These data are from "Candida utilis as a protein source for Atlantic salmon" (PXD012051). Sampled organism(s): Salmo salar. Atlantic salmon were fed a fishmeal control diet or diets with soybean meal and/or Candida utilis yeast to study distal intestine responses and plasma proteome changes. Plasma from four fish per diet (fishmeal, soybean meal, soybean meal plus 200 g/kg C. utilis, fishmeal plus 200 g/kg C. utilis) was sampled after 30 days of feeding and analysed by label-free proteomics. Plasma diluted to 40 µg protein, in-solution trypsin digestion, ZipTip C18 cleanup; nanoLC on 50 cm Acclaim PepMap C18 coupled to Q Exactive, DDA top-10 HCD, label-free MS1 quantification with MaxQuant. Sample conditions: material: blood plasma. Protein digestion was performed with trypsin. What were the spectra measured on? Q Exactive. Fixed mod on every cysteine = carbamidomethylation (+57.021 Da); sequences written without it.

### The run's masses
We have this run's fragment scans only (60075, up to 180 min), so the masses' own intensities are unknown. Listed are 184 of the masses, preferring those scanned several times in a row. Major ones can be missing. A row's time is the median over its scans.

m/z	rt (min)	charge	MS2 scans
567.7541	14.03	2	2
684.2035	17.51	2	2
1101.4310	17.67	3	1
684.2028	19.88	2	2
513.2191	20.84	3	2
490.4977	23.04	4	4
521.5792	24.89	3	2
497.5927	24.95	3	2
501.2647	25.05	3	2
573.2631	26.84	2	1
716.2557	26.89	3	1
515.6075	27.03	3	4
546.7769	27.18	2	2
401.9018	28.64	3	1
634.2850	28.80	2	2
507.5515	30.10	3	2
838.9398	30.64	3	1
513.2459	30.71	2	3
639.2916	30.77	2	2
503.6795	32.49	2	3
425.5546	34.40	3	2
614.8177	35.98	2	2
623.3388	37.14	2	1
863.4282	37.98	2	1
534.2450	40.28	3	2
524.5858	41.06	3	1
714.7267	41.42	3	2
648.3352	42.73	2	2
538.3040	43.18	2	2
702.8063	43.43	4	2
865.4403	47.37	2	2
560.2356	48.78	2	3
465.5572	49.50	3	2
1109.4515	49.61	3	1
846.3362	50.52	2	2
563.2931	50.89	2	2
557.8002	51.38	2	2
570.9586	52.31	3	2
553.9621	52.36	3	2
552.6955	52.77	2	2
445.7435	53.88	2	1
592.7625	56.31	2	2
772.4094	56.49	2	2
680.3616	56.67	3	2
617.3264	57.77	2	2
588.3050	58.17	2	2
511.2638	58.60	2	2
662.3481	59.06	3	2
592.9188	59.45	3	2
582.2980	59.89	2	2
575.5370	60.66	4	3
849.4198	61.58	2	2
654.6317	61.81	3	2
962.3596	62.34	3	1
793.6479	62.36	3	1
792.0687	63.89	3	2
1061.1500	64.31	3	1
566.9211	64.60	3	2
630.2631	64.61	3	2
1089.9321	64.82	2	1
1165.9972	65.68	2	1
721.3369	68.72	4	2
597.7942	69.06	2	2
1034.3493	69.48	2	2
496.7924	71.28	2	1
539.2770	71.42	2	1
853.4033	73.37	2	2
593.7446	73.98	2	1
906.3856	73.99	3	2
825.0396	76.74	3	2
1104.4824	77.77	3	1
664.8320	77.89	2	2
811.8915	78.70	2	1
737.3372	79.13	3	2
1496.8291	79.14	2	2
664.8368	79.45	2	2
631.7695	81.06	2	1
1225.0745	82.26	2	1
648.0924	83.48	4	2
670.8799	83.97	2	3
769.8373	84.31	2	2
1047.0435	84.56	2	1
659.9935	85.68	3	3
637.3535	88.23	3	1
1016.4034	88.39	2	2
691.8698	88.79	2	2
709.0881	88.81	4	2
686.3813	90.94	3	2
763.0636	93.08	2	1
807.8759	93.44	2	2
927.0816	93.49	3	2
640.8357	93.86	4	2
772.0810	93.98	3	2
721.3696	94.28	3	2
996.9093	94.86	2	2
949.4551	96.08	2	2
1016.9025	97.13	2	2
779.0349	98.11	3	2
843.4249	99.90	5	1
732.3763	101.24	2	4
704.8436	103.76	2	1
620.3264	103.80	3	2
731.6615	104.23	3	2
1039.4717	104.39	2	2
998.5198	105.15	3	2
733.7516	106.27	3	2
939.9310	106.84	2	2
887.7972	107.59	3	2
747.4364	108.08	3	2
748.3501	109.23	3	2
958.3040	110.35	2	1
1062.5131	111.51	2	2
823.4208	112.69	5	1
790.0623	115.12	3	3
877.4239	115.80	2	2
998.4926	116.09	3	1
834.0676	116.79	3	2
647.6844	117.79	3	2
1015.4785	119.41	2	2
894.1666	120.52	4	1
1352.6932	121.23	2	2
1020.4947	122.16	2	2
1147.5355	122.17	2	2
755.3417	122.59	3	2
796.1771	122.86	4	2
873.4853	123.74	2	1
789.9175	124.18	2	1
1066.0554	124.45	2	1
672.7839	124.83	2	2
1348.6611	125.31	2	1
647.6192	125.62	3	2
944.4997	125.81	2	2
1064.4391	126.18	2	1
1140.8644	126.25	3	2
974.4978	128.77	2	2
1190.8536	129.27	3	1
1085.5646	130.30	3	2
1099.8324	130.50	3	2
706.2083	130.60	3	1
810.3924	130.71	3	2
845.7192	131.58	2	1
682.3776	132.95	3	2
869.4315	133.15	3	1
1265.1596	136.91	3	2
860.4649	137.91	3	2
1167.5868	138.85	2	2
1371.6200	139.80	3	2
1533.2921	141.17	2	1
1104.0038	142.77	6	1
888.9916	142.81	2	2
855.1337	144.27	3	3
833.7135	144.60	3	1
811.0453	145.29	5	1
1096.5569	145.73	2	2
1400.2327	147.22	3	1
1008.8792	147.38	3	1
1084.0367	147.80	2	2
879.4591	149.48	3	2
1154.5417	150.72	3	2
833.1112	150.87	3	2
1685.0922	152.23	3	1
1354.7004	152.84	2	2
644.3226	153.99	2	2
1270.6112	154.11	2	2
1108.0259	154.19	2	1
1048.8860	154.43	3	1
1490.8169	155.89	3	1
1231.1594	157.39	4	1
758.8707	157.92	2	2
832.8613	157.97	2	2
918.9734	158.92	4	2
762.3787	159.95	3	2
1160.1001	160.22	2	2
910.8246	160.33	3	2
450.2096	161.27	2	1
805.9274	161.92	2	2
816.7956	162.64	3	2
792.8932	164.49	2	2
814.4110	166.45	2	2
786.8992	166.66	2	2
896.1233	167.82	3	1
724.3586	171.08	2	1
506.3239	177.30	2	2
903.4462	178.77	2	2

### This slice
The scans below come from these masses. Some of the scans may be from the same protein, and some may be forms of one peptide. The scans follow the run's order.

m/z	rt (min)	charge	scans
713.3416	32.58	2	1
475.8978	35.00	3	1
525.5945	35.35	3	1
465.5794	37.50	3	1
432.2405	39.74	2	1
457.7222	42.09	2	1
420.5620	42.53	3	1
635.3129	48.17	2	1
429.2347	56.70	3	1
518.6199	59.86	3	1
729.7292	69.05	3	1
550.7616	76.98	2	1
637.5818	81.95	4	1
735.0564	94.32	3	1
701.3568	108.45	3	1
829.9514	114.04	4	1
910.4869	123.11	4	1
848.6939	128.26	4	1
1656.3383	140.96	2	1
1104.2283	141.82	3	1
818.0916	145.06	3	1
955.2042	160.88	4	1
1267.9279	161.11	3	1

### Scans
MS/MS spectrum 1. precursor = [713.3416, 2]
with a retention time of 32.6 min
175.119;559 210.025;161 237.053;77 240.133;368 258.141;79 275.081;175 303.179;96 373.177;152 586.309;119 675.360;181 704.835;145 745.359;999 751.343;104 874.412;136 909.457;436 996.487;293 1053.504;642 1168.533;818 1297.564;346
Ranking: {"KEDGSYAAW(ox)VQR": "70%", "another sequence or form": "30%"}
From: Complement C3 (LOC106595495, A0A1S3QRL5), if the peptide is right
Peaks accounted for: 175.119 y1, 240.133 b2-H2O, 258.141 b2, 303.179 y2, 373.177 b3, 586.309 y4-H2O, 675.360 y5, 704.835 prec-NH3++, 909.457 y7, 996.487 y8, 1053.504 y9, 1168.533 y10, 1297.564 y11

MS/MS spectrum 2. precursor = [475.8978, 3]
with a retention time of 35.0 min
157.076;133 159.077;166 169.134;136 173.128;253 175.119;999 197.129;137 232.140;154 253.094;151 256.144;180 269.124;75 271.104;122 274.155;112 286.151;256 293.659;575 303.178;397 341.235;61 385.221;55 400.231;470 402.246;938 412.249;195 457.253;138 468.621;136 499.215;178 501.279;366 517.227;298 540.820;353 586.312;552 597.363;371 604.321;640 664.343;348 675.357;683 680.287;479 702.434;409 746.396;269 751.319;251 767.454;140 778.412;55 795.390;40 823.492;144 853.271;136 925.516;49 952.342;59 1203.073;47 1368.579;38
Ranking: {"KEDGSYAAW(ox)VQR": "90%"}
From: Complement C3 (LOC106595495, A0A1S3QRL5)
Peaks accounted for: 175.119 y1, 286.151 y2-NH3, 303.178 y2, 385.221 y3-NH3, 402.246 y3, 499.215 b5-H2O, 517.227 b5, 586.312 y4-H2O, 604.321 y4, 675.357 y5, 680.287 b6, 746.396 y6

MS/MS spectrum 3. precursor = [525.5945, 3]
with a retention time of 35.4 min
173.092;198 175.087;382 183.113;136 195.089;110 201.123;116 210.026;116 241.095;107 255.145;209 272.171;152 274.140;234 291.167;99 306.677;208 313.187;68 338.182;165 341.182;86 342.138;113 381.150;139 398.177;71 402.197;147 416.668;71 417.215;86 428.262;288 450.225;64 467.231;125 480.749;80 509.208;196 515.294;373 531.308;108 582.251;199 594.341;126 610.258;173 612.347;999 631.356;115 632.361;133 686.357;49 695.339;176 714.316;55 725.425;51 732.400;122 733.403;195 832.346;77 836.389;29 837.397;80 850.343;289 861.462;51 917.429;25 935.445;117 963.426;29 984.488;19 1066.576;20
Ranking: {"HGGEQTSH(ox)IPSGVPR": "75%", "another sequence or form": "25%"}
From: Complement C3 (LOC106595495, A0A1S3QRL5), if the peptide is right
Peaks accounted for: 195.089 b2, 241.095 int SH(ox), 255.145 y2-NH3, 272.171 y2, 306.677 y6++, 341.182 int PSGV, 342.138 int TSH(ox), 381.150 b4, 416.668 b8-H2O++, 428.262 y4, 509.208 b5, 515.294 y5, 594.341 y6-H2O, 610.258 b6, 612.347 y6, 725.425 y7, 850.343 b8, 861.462 y8-NH3, 963.426 b9

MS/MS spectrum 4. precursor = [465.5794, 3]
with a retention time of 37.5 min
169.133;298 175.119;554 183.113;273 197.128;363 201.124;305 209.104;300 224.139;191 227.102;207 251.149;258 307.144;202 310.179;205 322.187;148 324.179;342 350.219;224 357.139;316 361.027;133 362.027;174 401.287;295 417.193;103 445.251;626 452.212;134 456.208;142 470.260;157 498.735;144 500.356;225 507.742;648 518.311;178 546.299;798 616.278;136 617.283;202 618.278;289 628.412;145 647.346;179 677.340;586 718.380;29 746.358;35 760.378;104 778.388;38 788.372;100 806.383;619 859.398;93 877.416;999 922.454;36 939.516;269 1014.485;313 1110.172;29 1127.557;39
Ranking: {"APVIHAEMTGNVR": "99%"}
From: Complement C3 (LOC106595495, A0A1S3QRL5)
Peaks accounted for: 169.133 int PV-CO, 175.119 y1, 197.128 int PV, 209.104 int HA, 251.149 int IH, 322.187 int IHA, 350.219 int VIH, 445.251 y4, 498.735 y9-H2O++, 507.742 y9++, 518.311 b5, 546.299 y5, 647.346 int PVIHAE, 677.340 y6, 788.372 y7-H2O, 806.383 y7, 877.416 y8, 1014.485 y9, 1127.557 y10

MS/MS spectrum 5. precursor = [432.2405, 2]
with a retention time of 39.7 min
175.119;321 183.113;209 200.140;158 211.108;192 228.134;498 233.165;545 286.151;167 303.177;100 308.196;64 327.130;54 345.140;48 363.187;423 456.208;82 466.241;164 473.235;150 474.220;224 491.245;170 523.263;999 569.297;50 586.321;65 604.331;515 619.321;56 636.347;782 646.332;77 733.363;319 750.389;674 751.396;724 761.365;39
Ranking: {"INIGYQR": "99%"}
From: Complement C3 (LOC106595495, A0A1S3QRL5)
Peaks accounted for: 175.119 y1, 200.140 a2, 211.108 b2-NH3, 228.134 b2, 286.151 y2-NH3, 303.177 y2, 466.241 y3, 523.263 y4, 619.321 y5-NH3, 636.347 y5, 733.363 y6-NH3, 750.389 y6

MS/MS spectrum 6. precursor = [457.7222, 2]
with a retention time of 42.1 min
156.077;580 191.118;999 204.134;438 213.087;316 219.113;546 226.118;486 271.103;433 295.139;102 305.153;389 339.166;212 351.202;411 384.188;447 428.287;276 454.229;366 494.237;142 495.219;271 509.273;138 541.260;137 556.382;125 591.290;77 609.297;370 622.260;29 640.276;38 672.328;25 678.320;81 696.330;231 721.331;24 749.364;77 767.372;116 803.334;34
Ranking: {"FASPQLDH": "99%"}
From: Complement C3 (LOC106595495, A0A1S3QRL5)
Peaks accounted for: 156.077 y1, 191.118 a2, 219.113 b2, 226.118 int PQ, 271.103 y2, 305.153 y5++, 384.188 y3, 454.229 int PQLD, 494.237 y4-H2O, 495.219 y4-NH3, 591.290 y5-H2O, 609.297 y5, 678.320 y6-H2O, 696.330 y6, 749.364 y7-H2O, 767.372 y7

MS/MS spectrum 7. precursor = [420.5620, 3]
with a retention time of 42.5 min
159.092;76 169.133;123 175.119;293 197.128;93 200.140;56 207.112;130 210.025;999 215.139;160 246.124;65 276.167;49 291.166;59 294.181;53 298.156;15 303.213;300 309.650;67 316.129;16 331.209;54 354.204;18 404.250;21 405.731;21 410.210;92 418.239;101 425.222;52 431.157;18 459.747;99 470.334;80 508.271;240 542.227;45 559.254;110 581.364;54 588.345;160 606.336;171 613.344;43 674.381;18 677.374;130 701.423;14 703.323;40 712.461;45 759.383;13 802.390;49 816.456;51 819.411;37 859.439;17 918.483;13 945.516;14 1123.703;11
Ranking: {"KWEDIGLDKR": "99%"}
From: Complement C3 (LOC106595495, A0A1S3QRL5)
Peaks accounted for: 159.092 imm(W), 175.119 y1, 298.156 b2-NH3, 303.213 y2, 418.239 y3, 431.157 int WED, 542.227 b4-NH3, 559.254 b4, 588.345 y5, 701.423 y6, 816.456 y7

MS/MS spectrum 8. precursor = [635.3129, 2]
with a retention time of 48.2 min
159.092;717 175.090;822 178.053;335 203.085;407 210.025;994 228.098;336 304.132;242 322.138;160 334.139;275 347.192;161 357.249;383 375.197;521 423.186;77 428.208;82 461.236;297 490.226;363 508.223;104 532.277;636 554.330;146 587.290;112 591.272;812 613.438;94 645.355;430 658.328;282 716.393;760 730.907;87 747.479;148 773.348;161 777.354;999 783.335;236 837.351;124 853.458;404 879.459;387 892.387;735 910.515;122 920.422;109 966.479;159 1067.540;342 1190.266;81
Ranking: {"AMTSYALANAEK": "99%"}
From: Complement C3 (LOC106595495, A0A1S3QRL5)
Peaks accounted for: 175.090 a2, 203.085 b2, 304.132 b3, 322.138 int SYA, 347.192 y3, 423.186 int TSYA, 461.236 y4, 532.277 y5, 591.272 y11-NH3++, 645.355 y6, 716.393 y7, 879.459 y8, 966.479 y9, 1067.540 y10

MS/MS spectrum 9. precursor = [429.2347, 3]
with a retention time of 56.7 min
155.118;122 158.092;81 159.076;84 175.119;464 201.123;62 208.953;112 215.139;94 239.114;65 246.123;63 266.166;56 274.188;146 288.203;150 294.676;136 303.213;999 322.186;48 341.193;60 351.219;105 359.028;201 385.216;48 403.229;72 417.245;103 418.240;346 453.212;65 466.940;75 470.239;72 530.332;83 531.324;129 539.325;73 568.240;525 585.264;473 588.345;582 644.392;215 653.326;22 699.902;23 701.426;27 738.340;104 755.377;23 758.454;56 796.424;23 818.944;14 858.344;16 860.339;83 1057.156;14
Compared with scan 7, this peptide measures about 26.02 Da heavier. The peaks in common include scan 7's y1, y2, y3, y5 and y6. Shifted by that mass: scan 7's b4 to 585.264.
Ranking: {"(+26)-KWEDIGLDKR": "90%"}
From: Complement C3 (LOC106595495, A0A1S3QRL5)
Peaks accounted for: 155.118 b1, 158.092 y1-NH3, 175.119 y1, 266.166 y4++, 294.676 y5++, 303.213 y2, 341.193 b2, 351.219 y6++, 418.240 y3, 453.212 b3-NH3, 470.239 b3, 531.324 y4, 568.240 b4-NH3, 585.264 b4, 588.345 y5, 701.426 y6, 738.340 b6-NH3, 755.377 b6

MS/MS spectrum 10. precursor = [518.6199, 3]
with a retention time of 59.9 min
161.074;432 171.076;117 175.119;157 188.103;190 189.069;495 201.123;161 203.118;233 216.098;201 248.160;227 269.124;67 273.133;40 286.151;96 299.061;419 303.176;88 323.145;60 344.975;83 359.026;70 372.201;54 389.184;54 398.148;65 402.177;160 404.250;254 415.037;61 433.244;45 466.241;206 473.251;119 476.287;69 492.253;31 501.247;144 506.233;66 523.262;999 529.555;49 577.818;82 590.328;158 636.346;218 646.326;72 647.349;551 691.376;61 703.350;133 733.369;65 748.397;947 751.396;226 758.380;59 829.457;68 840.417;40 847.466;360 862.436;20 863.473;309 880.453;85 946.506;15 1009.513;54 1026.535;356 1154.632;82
Relative to scan 5, this peptide measures about 690.37 Da heavier. Recurring here: that scan's y1, y2, y3, y4 and y5.
Ranking: {"NTAIKYINIGYQR": "99%"}
From: Complement C3 (LOC106595495, A0A1S3QRL5)
Peaks accounted for: 175.119 y1, 188.103 a2, 216.098 b2, 269.124 b3-H2O, 286.151 y2-NH3, 303.176 y2, 466.241 y3, 476.287 int AIKY, 506.233 y4-NH3, 523.262 y4, 577.818 y9++, 636.346 y5, 691.376 b6, 733.369 y6-NH3, 863.473 y7, 1009.513 y8-NH3, 1026.535 y8, 1154.632 y9

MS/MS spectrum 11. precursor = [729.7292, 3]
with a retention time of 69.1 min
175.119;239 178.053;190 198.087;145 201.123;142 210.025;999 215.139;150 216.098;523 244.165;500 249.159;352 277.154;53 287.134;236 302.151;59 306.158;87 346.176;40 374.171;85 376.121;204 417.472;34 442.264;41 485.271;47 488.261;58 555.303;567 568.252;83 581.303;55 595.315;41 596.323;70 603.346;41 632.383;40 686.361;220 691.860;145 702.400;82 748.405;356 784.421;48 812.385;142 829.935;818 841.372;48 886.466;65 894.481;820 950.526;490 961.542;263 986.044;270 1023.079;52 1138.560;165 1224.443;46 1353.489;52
Ranking: {"NTAIKYINIGYQRELAYR with an M+1 precursor": "90%"}
From: Complement C3 (LOC106595495, A0A1S3QRL5)
Peaks accounted for: 175.119 y1, 198.087 b2-H2O, 216.098 b2, 287.134 b3, 691.860 y11++, 748.405 y12++, 829.935 y13++, 950.526 y15++, 986.044 y16++, 1138.560 y9-NH3

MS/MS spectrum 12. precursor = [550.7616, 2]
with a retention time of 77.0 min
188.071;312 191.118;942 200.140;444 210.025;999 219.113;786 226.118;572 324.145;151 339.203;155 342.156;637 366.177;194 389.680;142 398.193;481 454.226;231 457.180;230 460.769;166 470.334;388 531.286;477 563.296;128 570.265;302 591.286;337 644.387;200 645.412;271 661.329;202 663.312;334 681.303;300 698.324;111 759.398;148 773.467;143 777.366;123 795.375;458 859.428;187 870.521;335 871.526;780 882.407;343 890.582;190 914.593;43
Against scan 6, the neutral mass is about 186.08 Da heavier. Recurring here: that scan's b2. Moved by the same mass, divided by the ion's charge: that scan's y1 to 342.156 (y2 here), y2 to 457.180 (y3 here), y3 to 570.265 (y4 here), y5 to 795.375 (y6 here), y5++ to 398.193 (y6++ here).
Ranking: {"FASPQLDHW": "99%"}
From: Complement C3 (LOC106595495, A0A1S3QRL5)
Peaks accounted for: 191.118 a2, 219.113 b2, 324.145 y2-H2O, 339.203 int PQL, 342.156 y2, 366.177 int LDH, 389.680 y6-NH3++, 398.193 y6++, 454.226 int PQLD, 457.180 y3, 570.265 y4, 591.286 int PQLDH, 681.303 y5-NH3, 698.324 y5, 777.366 y6-H2O, 795.375 y6, 882.407 y7

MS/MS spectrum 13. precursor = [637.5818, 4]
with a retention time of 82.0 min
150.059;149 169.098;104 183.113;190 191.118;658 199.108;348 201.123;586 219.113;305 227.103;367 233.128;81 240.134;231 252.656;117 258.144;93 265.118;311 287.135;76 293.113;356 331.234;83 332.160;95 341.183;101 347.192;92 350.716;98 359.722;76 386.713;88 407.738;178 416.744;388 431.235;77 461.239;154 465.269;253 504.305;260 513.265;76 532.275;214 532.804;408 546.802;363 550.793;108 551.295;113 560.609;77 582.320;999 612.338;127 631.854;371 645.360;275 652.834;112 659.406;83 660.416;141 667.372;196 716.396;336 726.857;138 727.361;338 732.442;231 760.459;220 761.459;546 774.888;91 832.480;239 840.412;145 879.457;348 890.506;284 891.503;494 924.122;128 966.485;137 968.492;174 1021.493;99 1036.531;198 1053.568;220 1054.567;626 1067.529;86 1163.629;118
Relative to scan 8, the neutral mass is about 1277.69 Da heavier. Recurring here: scan 8's y3, y4, y5, y6, y7, y8, y9 and y10.
Ranking: {"RLPHLTNPYAVAM(ox)TSYALANAEK": "99%"}
From: Complement C3 (LOC106595495, A0A1S3QRL5)
Peaks accounted for: 252.656 b4++, 258.144 y2-H2O, 332.160 int PYA, 347.192 y3, 350.716 b6-H2O++, 359.722 b6++, 407.738 b7-H2O++, 416.744 b7++, 461.239 y4, 465.269 b8++, 504.305 b4, 532.275 y5, 546.802 b9++, 582.320 b10++, 631.854 b11++, 645.360 y6, 667.372 b12++, 716.396 y7, 832.480 b7, 879.457 y8, 966.485 y9, 1067.529 y10, 1163.629 b10

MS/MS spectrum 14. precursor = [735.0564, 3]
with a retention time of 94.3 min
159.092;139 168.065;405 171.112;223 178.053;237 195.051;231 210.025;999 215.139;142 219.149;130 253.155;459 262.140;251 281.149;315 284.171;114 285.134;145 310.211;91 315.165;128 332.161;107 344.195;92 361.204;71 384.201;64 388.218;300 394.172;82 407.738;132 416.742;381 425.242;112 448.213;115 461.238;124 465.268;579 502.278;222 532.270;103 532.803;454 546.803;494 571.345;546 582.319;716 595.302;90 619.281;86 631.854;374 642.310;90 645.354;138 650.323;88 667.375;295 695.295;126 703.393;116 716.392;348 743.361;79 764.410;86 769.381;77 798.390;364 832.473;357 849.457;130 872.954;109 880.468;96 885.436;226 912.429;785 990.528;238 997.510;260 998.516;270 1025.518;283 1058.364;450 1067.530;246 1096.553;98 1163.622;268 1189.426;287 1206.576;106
Relative to scan 13, this peptide measures about 344.15 Da lighter. Shared peaks include that scan's b7, b7++, b8++, b9++, b10, b10++, b11++ and b12++.
Ranking: {"RLPHLTNPYAVAMTSYALAN": "80%", "another sequence or form": "20%"}
From: Complement C3 (LOC106595495, A0A1S3QRL5), if the peptide is right
Peaks accounted for: 332.161 int PYA, 388.218 y4, 407.738 b7-H2O++, 416.742 b7++, 465.268 b8++, 546.803 b9++, 582.319 b10++, 631.854 b11++, 667.375 b12++, 832.473 b7, 1163.622 b10

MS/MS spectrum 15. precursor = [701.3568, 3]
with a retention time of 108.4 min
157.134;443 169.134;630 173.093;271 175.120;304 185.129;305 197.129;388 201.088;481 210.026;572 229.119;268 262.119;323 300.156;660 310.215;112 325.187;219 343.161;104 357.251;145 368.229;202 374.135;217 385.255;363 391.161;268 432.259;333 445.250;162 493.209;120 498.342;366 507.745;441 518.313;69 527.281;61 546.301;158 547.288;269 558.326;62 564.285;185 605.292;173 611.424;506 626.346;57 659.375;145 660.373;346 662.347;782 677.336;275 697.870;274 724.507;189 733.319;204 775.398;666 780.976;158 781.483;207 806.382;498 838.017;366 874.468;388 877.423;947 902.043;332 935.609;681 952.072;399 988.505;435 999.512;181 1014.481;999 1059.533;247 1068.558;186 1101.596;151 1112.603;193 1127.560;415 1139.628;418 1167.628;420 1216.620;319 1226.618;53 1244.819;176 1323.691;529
Relative to scan 4, the neutral mass is about 707.33 Da heavier. Recurring here: that scan's y4, y5, y6, y7, y8, y9, y9++ and y10.
Ranking: {"GIFNEFAPVIHAEMTGNVR": "99%"}
From: Complement C3 (LOC106595495, A0A1S3QRL5)
Peaks accounted for: 175.120 y1, 310.215 int PVI, 391.161 int FNE, 445.250 y4, 507.745 y9++, 518.313 int PVIHA, 546.301 y5, 564.285 y10++, 662.347 y12++, 677.336 y6, 697.870 y13++, 806.382 y7, 877.423 y8, 1014.481 y9, 1127.560 y10, 1226.618 y11, 1323.691 y12

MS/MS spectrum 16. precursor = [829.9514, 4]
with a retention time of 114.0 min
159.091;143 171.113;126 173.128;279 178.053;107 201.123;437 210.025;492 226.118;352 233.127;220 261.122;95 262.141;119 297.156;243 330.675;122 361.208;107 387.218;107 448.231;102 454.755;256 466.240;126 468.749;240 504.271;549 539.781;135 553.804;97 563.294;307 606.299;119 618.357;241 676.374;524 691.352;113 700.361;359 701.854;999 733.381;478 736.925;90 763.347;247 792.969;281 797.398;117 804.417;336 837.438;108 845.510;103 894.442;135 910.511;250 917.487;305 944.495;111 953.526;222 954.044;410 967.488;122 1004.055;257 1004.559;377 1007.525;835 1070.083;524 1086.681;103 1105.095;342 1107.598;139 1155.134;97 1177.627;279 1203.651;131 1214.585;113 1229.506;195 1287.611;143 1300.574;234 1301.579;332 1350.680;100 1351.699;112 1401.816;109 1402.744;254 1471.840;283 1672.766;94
Ranking: {"LPHLTNPYAVAMTSYALANAEKLNKETLLK with an M+2 precursor": "90%"}
From: Complement C3 (LOC106595495, A0A1S3QRL5)
Peaks accounted for: 387.218 b7++, 466.240 int HLTN, 468.749 b8++, 504.271 b9++, 553.804 b10++, 563.294 int PHLTN, 676.374 b6, 792.969 y14++, 845.510 y7, 953.526 y17++, 1004.055 y18++, 1004.559 y18++ isotope, 1007.525 b9, 1086.681 y9, 1105.095 y20++, 1177.627 b11, 1471.840 y13

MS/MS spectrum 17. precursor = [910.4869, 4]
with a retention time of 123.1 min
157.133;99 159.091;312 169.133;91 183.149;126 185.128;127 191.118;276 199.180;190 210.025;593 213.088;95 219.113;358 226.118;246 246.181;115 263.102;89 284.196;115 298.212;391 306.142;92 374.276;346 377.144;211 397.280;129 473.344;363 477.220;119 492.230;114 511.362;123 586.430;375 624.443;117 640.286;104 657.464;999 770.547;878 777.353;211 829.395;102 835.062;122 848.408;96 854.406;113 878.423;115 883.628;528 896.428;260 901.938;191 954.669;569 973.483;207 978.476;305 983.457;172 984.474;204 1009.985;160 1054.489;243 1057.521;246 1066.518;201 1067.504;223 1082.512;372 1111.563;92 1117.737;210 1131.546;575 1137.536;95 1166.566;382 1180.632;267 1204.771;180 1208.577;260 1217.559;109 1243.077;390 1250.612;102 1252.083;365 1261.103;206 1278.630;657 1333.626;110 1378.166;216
Ranking: {"FASPQLDHWPVPGGHQYTLEATSYALLALVKVK with an M+2 precursor": "98%"}
From: Complement C3 (LOC106595495, A0A1S3QRL5)
Peaks accounted for: 157.133 int AL-CO, 159.091 imm(W), 185.128 int AL, 191.118 a2, 219.113 b2, 226.118 int PQ, 246.181 y2, 284.196 int ALV, 298.212 int ALL, 306.142 b3, 374.276 y3, 397.280 int LALV, 473.344 y4, 477.220 int PGGHQ, 586.430 y5, 640.286 int PGGHQY, 657.464 y6, 770.547 y7, 878.423 b8-H2O, 883.628 y8, 896.428 b8, 954.669 y9, 1009.985 b18++, 1057.521 b19-H2O++, 1066.518 b19++, 1082.512 b9, 1117.737 y10, 1166.566 b21++, 1204.771 y11, 1208.577 b22-NH3++, 1252.083 b23-NH3++, 1278.630 b11, 1333.626 b24-NH3++

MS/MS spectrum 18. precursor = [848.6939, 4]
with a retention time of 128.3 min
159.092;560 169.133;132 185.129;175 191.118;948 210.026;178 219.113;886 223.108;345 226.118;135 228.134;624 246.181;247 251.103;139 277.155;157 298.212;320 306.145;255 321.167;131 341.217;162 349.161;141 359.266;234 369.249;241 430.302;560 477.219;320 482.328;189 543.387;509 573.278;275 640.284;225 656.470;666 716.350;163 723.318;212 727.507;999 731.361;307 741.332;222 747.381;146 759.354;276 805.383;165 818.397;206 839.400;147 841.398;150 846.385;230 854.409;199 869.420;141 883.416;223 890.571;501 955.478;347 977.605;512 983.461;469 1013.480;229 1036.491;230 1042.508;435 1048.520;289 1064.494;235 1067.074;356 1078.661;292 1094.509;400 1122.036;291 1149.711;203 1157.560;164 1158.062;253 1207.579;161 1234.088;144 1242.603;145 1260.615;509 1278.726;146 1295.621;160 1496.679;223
Ranking: {"FASPQLD(-h2o)HWPVPGGHQYTLEATSYALLALVK": "80%", "another sequence or form": "20%"}
From: Complement C3 (LOC106595495, A0A1S3QRL5), if the peptide is right
Peaks accounted for: 159.092 imm(W), 185.129 int AL, 191.118 a2, 219.113 b2, 223.108 int SY-CO, 226.118 int PQ, 246.181 y2, 251.103 int SY, 298.212 int ALL, 306.145 b3, 349.161 int PGGH, 359.266 y3, 369.249 int ALLA, 430.302 y4, 477.219 int PGGHQ, 543.387 y5, 573.278 int PQLD(-h2o)H, 640.284 int PGGHQY, 656.470 y6, 727.507 y7, 759.354 int PQLD(-h2o)HW, 890.571 y8, 977.605 y9, 1048.520 b19-H2O++, 1064.494 b9, 1122.036 b20++, 1157.560 b21++, 1158.062 b21++ isotope, 1242.603 b11-H2O, 1260.615 b11, 1278.726 y12

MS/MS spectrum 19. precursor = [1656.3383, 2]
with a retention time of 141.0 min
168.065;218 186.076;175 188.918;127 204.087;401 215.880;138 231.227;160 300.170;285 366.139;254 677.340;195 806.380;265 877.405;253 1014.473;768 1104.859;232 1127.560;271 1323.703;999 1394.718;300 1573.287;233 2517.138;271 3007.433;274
Ranking: {"WLILNTQQPDGIFNEFAPVIHAEMTGNVR with an M+1 precursor": "80%", "another sequence or form": "20%"}
From: Complement C3 (LOC106595495, A0A1S3QRL5), if the peptide is right
Peaks accounted for: 300.170 b2, 677.340 y6, 806.380 y7, 1014.473 y9, 1127.560 y10, 1394.718 y13

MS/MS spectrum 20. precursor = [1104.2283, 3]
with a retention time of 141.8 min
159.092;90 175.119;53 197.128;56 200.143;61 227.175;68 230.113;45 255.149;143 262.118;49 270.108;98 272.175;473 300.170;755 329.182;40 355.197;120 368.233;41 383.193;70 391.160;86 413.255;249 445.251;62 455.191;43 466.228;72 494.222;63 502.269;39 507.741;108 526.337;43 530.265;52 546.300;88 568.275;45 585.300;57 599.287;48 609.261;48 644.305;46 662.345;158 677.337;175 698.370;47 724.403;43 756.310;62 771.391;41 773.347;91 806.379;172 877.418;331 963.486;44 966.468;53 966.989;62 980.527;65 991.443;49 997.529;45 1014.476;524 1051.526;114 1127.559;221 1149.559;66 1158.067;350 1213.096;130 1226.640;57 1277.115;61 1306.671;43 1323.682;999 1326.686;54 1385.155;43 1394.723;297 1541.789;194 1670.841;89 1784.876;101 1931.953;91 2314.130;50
Against scan 15, the neutral mass is about 1208.61 Da heavier. Shared peaks include that scan's y7, y8, y9, y9++, y10, y11, y12 and y12++.
Ranking: {"WLILNTQQPDGIFNEFAPVIHAEMTGNVR": "99%"}
From: Complement C3 (LOC106595495, A0A1S3QRL5)
Peaks accounted for: 159.092 imm(W), 175.119 y1, 197.128 int PV, 227.175 int LI, 230.113 int TQ, 262.118 int FN, 270.108 int PDG, 272.175 a2, 300.170 b2, 329.182 int LNT, 383.193 int PDGI, 391.160 int FNE, 413.255 b3, 445.251 y4, 507.741 y9++, 526.337 b4, 546.300 y5, 644.305 int PDGIFN, 662.345 y12++, 677.337 y6, 724.403 b6-NH3, 771.391 y14++, 806.379 y7, 877.418 y8, 966.468 y17++, 980.527 b8-NH3, 1014.476 y9, 1051.526 y19++, 1127.559 y10, 1213.096 y22-NH3++, 1226.640 y11, 1277.115 y23-NH3++, 1306.671 y12-NH3, 1323.682 y12, 1394.723 y13, 1541.789 y14, 1670.841 y15, 1784.876 y16, 1931.953 y17, 2314.130 y21

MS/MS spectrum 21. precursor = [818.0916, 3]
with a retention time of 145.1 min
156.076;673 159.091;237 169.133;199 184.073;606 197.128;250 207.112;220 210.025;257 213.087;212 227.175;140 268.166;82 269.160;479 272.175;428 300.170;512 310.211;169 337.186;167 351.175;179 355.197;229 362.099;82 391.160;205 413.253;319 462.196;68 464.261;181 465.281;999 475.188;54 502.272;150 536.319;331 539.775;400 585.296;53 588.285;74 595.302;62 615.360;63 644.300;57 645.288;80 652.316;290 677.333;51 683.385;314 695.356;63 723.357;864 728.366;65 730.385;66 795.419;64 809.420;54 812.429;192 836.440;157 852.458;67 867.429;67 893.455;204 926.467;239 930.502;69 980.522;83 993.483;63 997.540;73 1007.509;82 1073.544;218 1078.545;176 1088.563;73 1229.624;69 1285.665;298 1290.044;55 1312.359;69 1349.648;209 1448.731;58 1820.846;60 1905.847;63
Relative to scan 20, this peptide measures about 858.41 Da lighter. Shared peaks include that scan's b2 and b3. Shifted by that mass: that scan's y12 to 465.281 (y4 here), y13 to 536.319 (y5 here), y14 to 683.385 (y6 here), y15 to 812.429 (y7 here), y16 to 926.467 (y8 here).
Ranking: {"WLILNTQQPDGIFNEFAPVIH": "99%"}
From: Complement C3 (LOC106595495, A0A1S3QRL5)
Peaks accounted for: 156.076 y1, 159.091 imm(W), 169.133 int PV-CO, 197.128 int PV, 213.087 int PD, 227.175 int LI, 268.166 int APV, 269.160 y2, 272.175 a2, 300.170 b2, 310.211 int PVI, 391.160 int FNE, 413.253 b3, 462.196 int NEFA, 465.281 y4, 536.319 y5, 644.300 int PDGIFN, 683.385 y6, 728.366 y13++, 812.429 y7, 852.458 b7-NH3, 926.467 y8, 980.522 b8-NH3, 997.540 b8, 1073.544 y9

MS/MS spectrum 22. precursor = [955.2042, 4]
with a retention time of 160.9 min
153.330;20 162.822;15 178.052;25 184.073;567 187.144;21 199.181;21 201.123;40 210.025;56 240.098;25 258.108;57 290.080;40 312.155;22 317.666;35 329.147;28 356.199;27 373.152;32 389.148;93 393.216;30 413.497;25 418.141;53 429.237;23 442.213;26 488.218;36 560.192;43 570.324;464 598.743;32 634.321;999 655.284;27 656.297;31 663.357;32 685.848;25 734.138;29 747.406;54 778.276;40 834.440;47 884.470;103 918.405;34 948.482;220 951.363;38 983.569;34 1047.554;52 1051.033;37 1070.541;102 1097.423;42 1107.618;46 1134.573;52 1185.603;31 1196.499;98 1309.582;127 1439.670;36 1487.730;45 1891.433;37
Ranking: {"GSDNDASMTAFVLIAMQEASLLCEQSVNSLPGSM(ox)VK with an M+1 precursor": "85%", "another sequence or form": "15%"}
From: Complement C3 (LOC106595495, A0A1S3QRL5)
Peaks accounted for: 201.123 int SL, 240.098 int QE-H2O, 258.108 int QE, 290.080 int CE, 317.666 y6++, 329.147 int QEA, 389.148 int MQE, 393.216 y3, 418.141 int CEQ, 488.218 int PGSM(ox)V, 560.192 b6, 570.324 y6-CH4SO, 634.321 y6, 747.406 y7, 778.276 b8, 834.440 y8, 948.482 y9, 1047.554 y10, 1097.423 b11, 1134.573 y11, 1196.499 b12, 1309.582 b13

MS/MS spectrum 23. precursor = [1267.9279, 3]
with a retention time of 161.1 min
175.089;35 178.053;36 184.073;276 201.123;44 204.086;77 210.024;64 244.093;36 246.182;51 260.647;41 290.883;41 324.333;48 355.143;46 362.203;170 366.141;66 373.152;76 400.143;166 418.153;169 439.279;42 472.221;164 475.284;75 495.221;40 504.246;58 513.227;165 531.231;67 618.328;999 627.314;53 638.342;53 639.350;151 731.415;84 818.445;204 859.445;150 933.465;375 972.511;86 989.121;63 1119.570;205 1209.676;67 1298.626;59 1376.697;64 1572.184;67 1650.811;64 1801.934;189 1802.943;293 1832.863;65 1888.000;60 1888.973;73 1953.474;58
Ranking: {"GSDNDASMTAFVLIAMQEASLLCEQSVN(deam)SLPGSMVK": "60%", "another sequence or form": "40%"}
From: Complement C3 (LOC106595495, A0A1S3QRL5), if the peptide is right
Peaks accounted for: 246.182 y2, 373.152 int PGSM, 472.221 int PGSMV, 504.246 y5-NH3, 618.328 y6, 731.415 y7, 818.445 y8, 933.465 y9, 1119.570 y11, 1376.697 y13, 1832.863 y17-NH3

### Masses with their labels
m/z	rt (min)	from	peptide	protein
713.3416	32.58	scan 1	KEDGSYAAW(ox)VQR (uncertain)	Complement C3 (A0A1S3QRL5), if the peptide is right
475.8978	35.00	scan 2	KEDGSYAAW(ox)VQR	Complement C3 (A0A1S3QRL5)
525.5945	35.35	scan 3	HGGEQTSH(ox)IPSGVPR (uncertain)	Complement C3 (A0A1S3QRL5), if the peptide is right
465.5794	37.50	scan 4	APVIHAEMTGNVR	Complement C3 (A0A1S3QRL5)
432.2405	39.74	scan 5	INIGYQR	Complement C3 (A0A1S3QRL5)
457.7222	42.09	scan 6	FASPQLDH	Complement C3 (A0A1S3QRL5)
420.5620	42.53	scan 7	KWEDIGLDKR	Complement C3 (A0A1S3QRL5)
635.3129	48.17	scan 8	AMTSYALANAEK	Complement C3 (A0A1S3QRL5)
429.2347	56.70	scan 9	(+26)-KWEDIGLDKR	Complement C3 (A0A1S3QRL5)
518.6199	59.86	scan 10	NTAIKYINIGYQR	Complement C3 (A0A1S3QRL5)
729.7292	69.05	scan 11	NTAIKYINIGYQRELAYR with an M+1 precursor	Complement C3 (A0A1S3QRL5)
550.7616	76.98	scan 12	FASPQLDHW	Complement C3 (A0A1S3QRL5)
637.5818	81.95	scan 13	RLPHLTNPYAVAM(ox)TSYALANAEK	Complement C3 (A0A1S3QRL5)
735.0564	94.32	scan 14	RLPHLTNPYAVAMTSYALAN (uncertain)	Complement C3 (A0A1S3QRL5), if the peptide is right
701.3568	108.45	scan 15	GIFNEFAPVIHAEMTGNVR	Complement C3 (A0A1S3QRL5)
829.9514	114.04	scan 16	LPHLTNPYAVAMTSYALANAEKLNKETLLK with an M+2 precursor	Complement C3 (A0A1S3QRL5)
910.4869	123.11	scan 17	FASPQLDHWPVPGGHQYTLEATSYALLALVKVK with an M+2 precursor	Complement C3 (A0A1S3QRL5)
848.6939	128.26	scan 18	FASPQLD(-h2o)HWPVPGGHQYTLEATSYALLALVK (uncertain)	Complement C3 (A0A1S3QRL5), if the peptide is right
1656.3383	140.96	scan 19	WLILNTQQPDGIFNEFAPVIHAEMTGNVR with an M+1 precursor (uncertain)	Complement C3 (A0A1S3QRL5), if the peptide is right
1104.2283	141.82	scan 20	WLILNTQQPDGIFNEFAPVIHAEMTGNVR	Complement C3 (A0A1S3QRL5)
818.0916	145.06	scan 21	WLILNTQQPDGIFNEFAPVIH	Complement C3 (A0A1S3QRL5)
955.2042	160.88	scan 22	GSDNDASMTAFVLIAMQEASLLCEQSVNSLPGSM(ox)VK with an M+1 precursor	Complement C3 (A0A1S3QRL5)
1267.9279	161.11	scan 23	GSDNDASMTAFVLIAMQEASLLCEQSVN(deam)SLPGSMVK (uncertain)	Complement C3 (A0A1S3QRL5), if the peptide is right

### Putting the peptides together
- Scans 2, 4, 5, 6, 7, 8, 9, 10, 11, 12, 13, 15, 16, 17, 20, 21 and 22: 16 peptides of Complement C3 (LOC106595495, A0A1S3QRL5). These scans cover residues 1035-1074, 1108-1172 and 1180-1243 of its 1664 residues. Scans 1, 3, 14, 18, 19 and 23 may belong here too.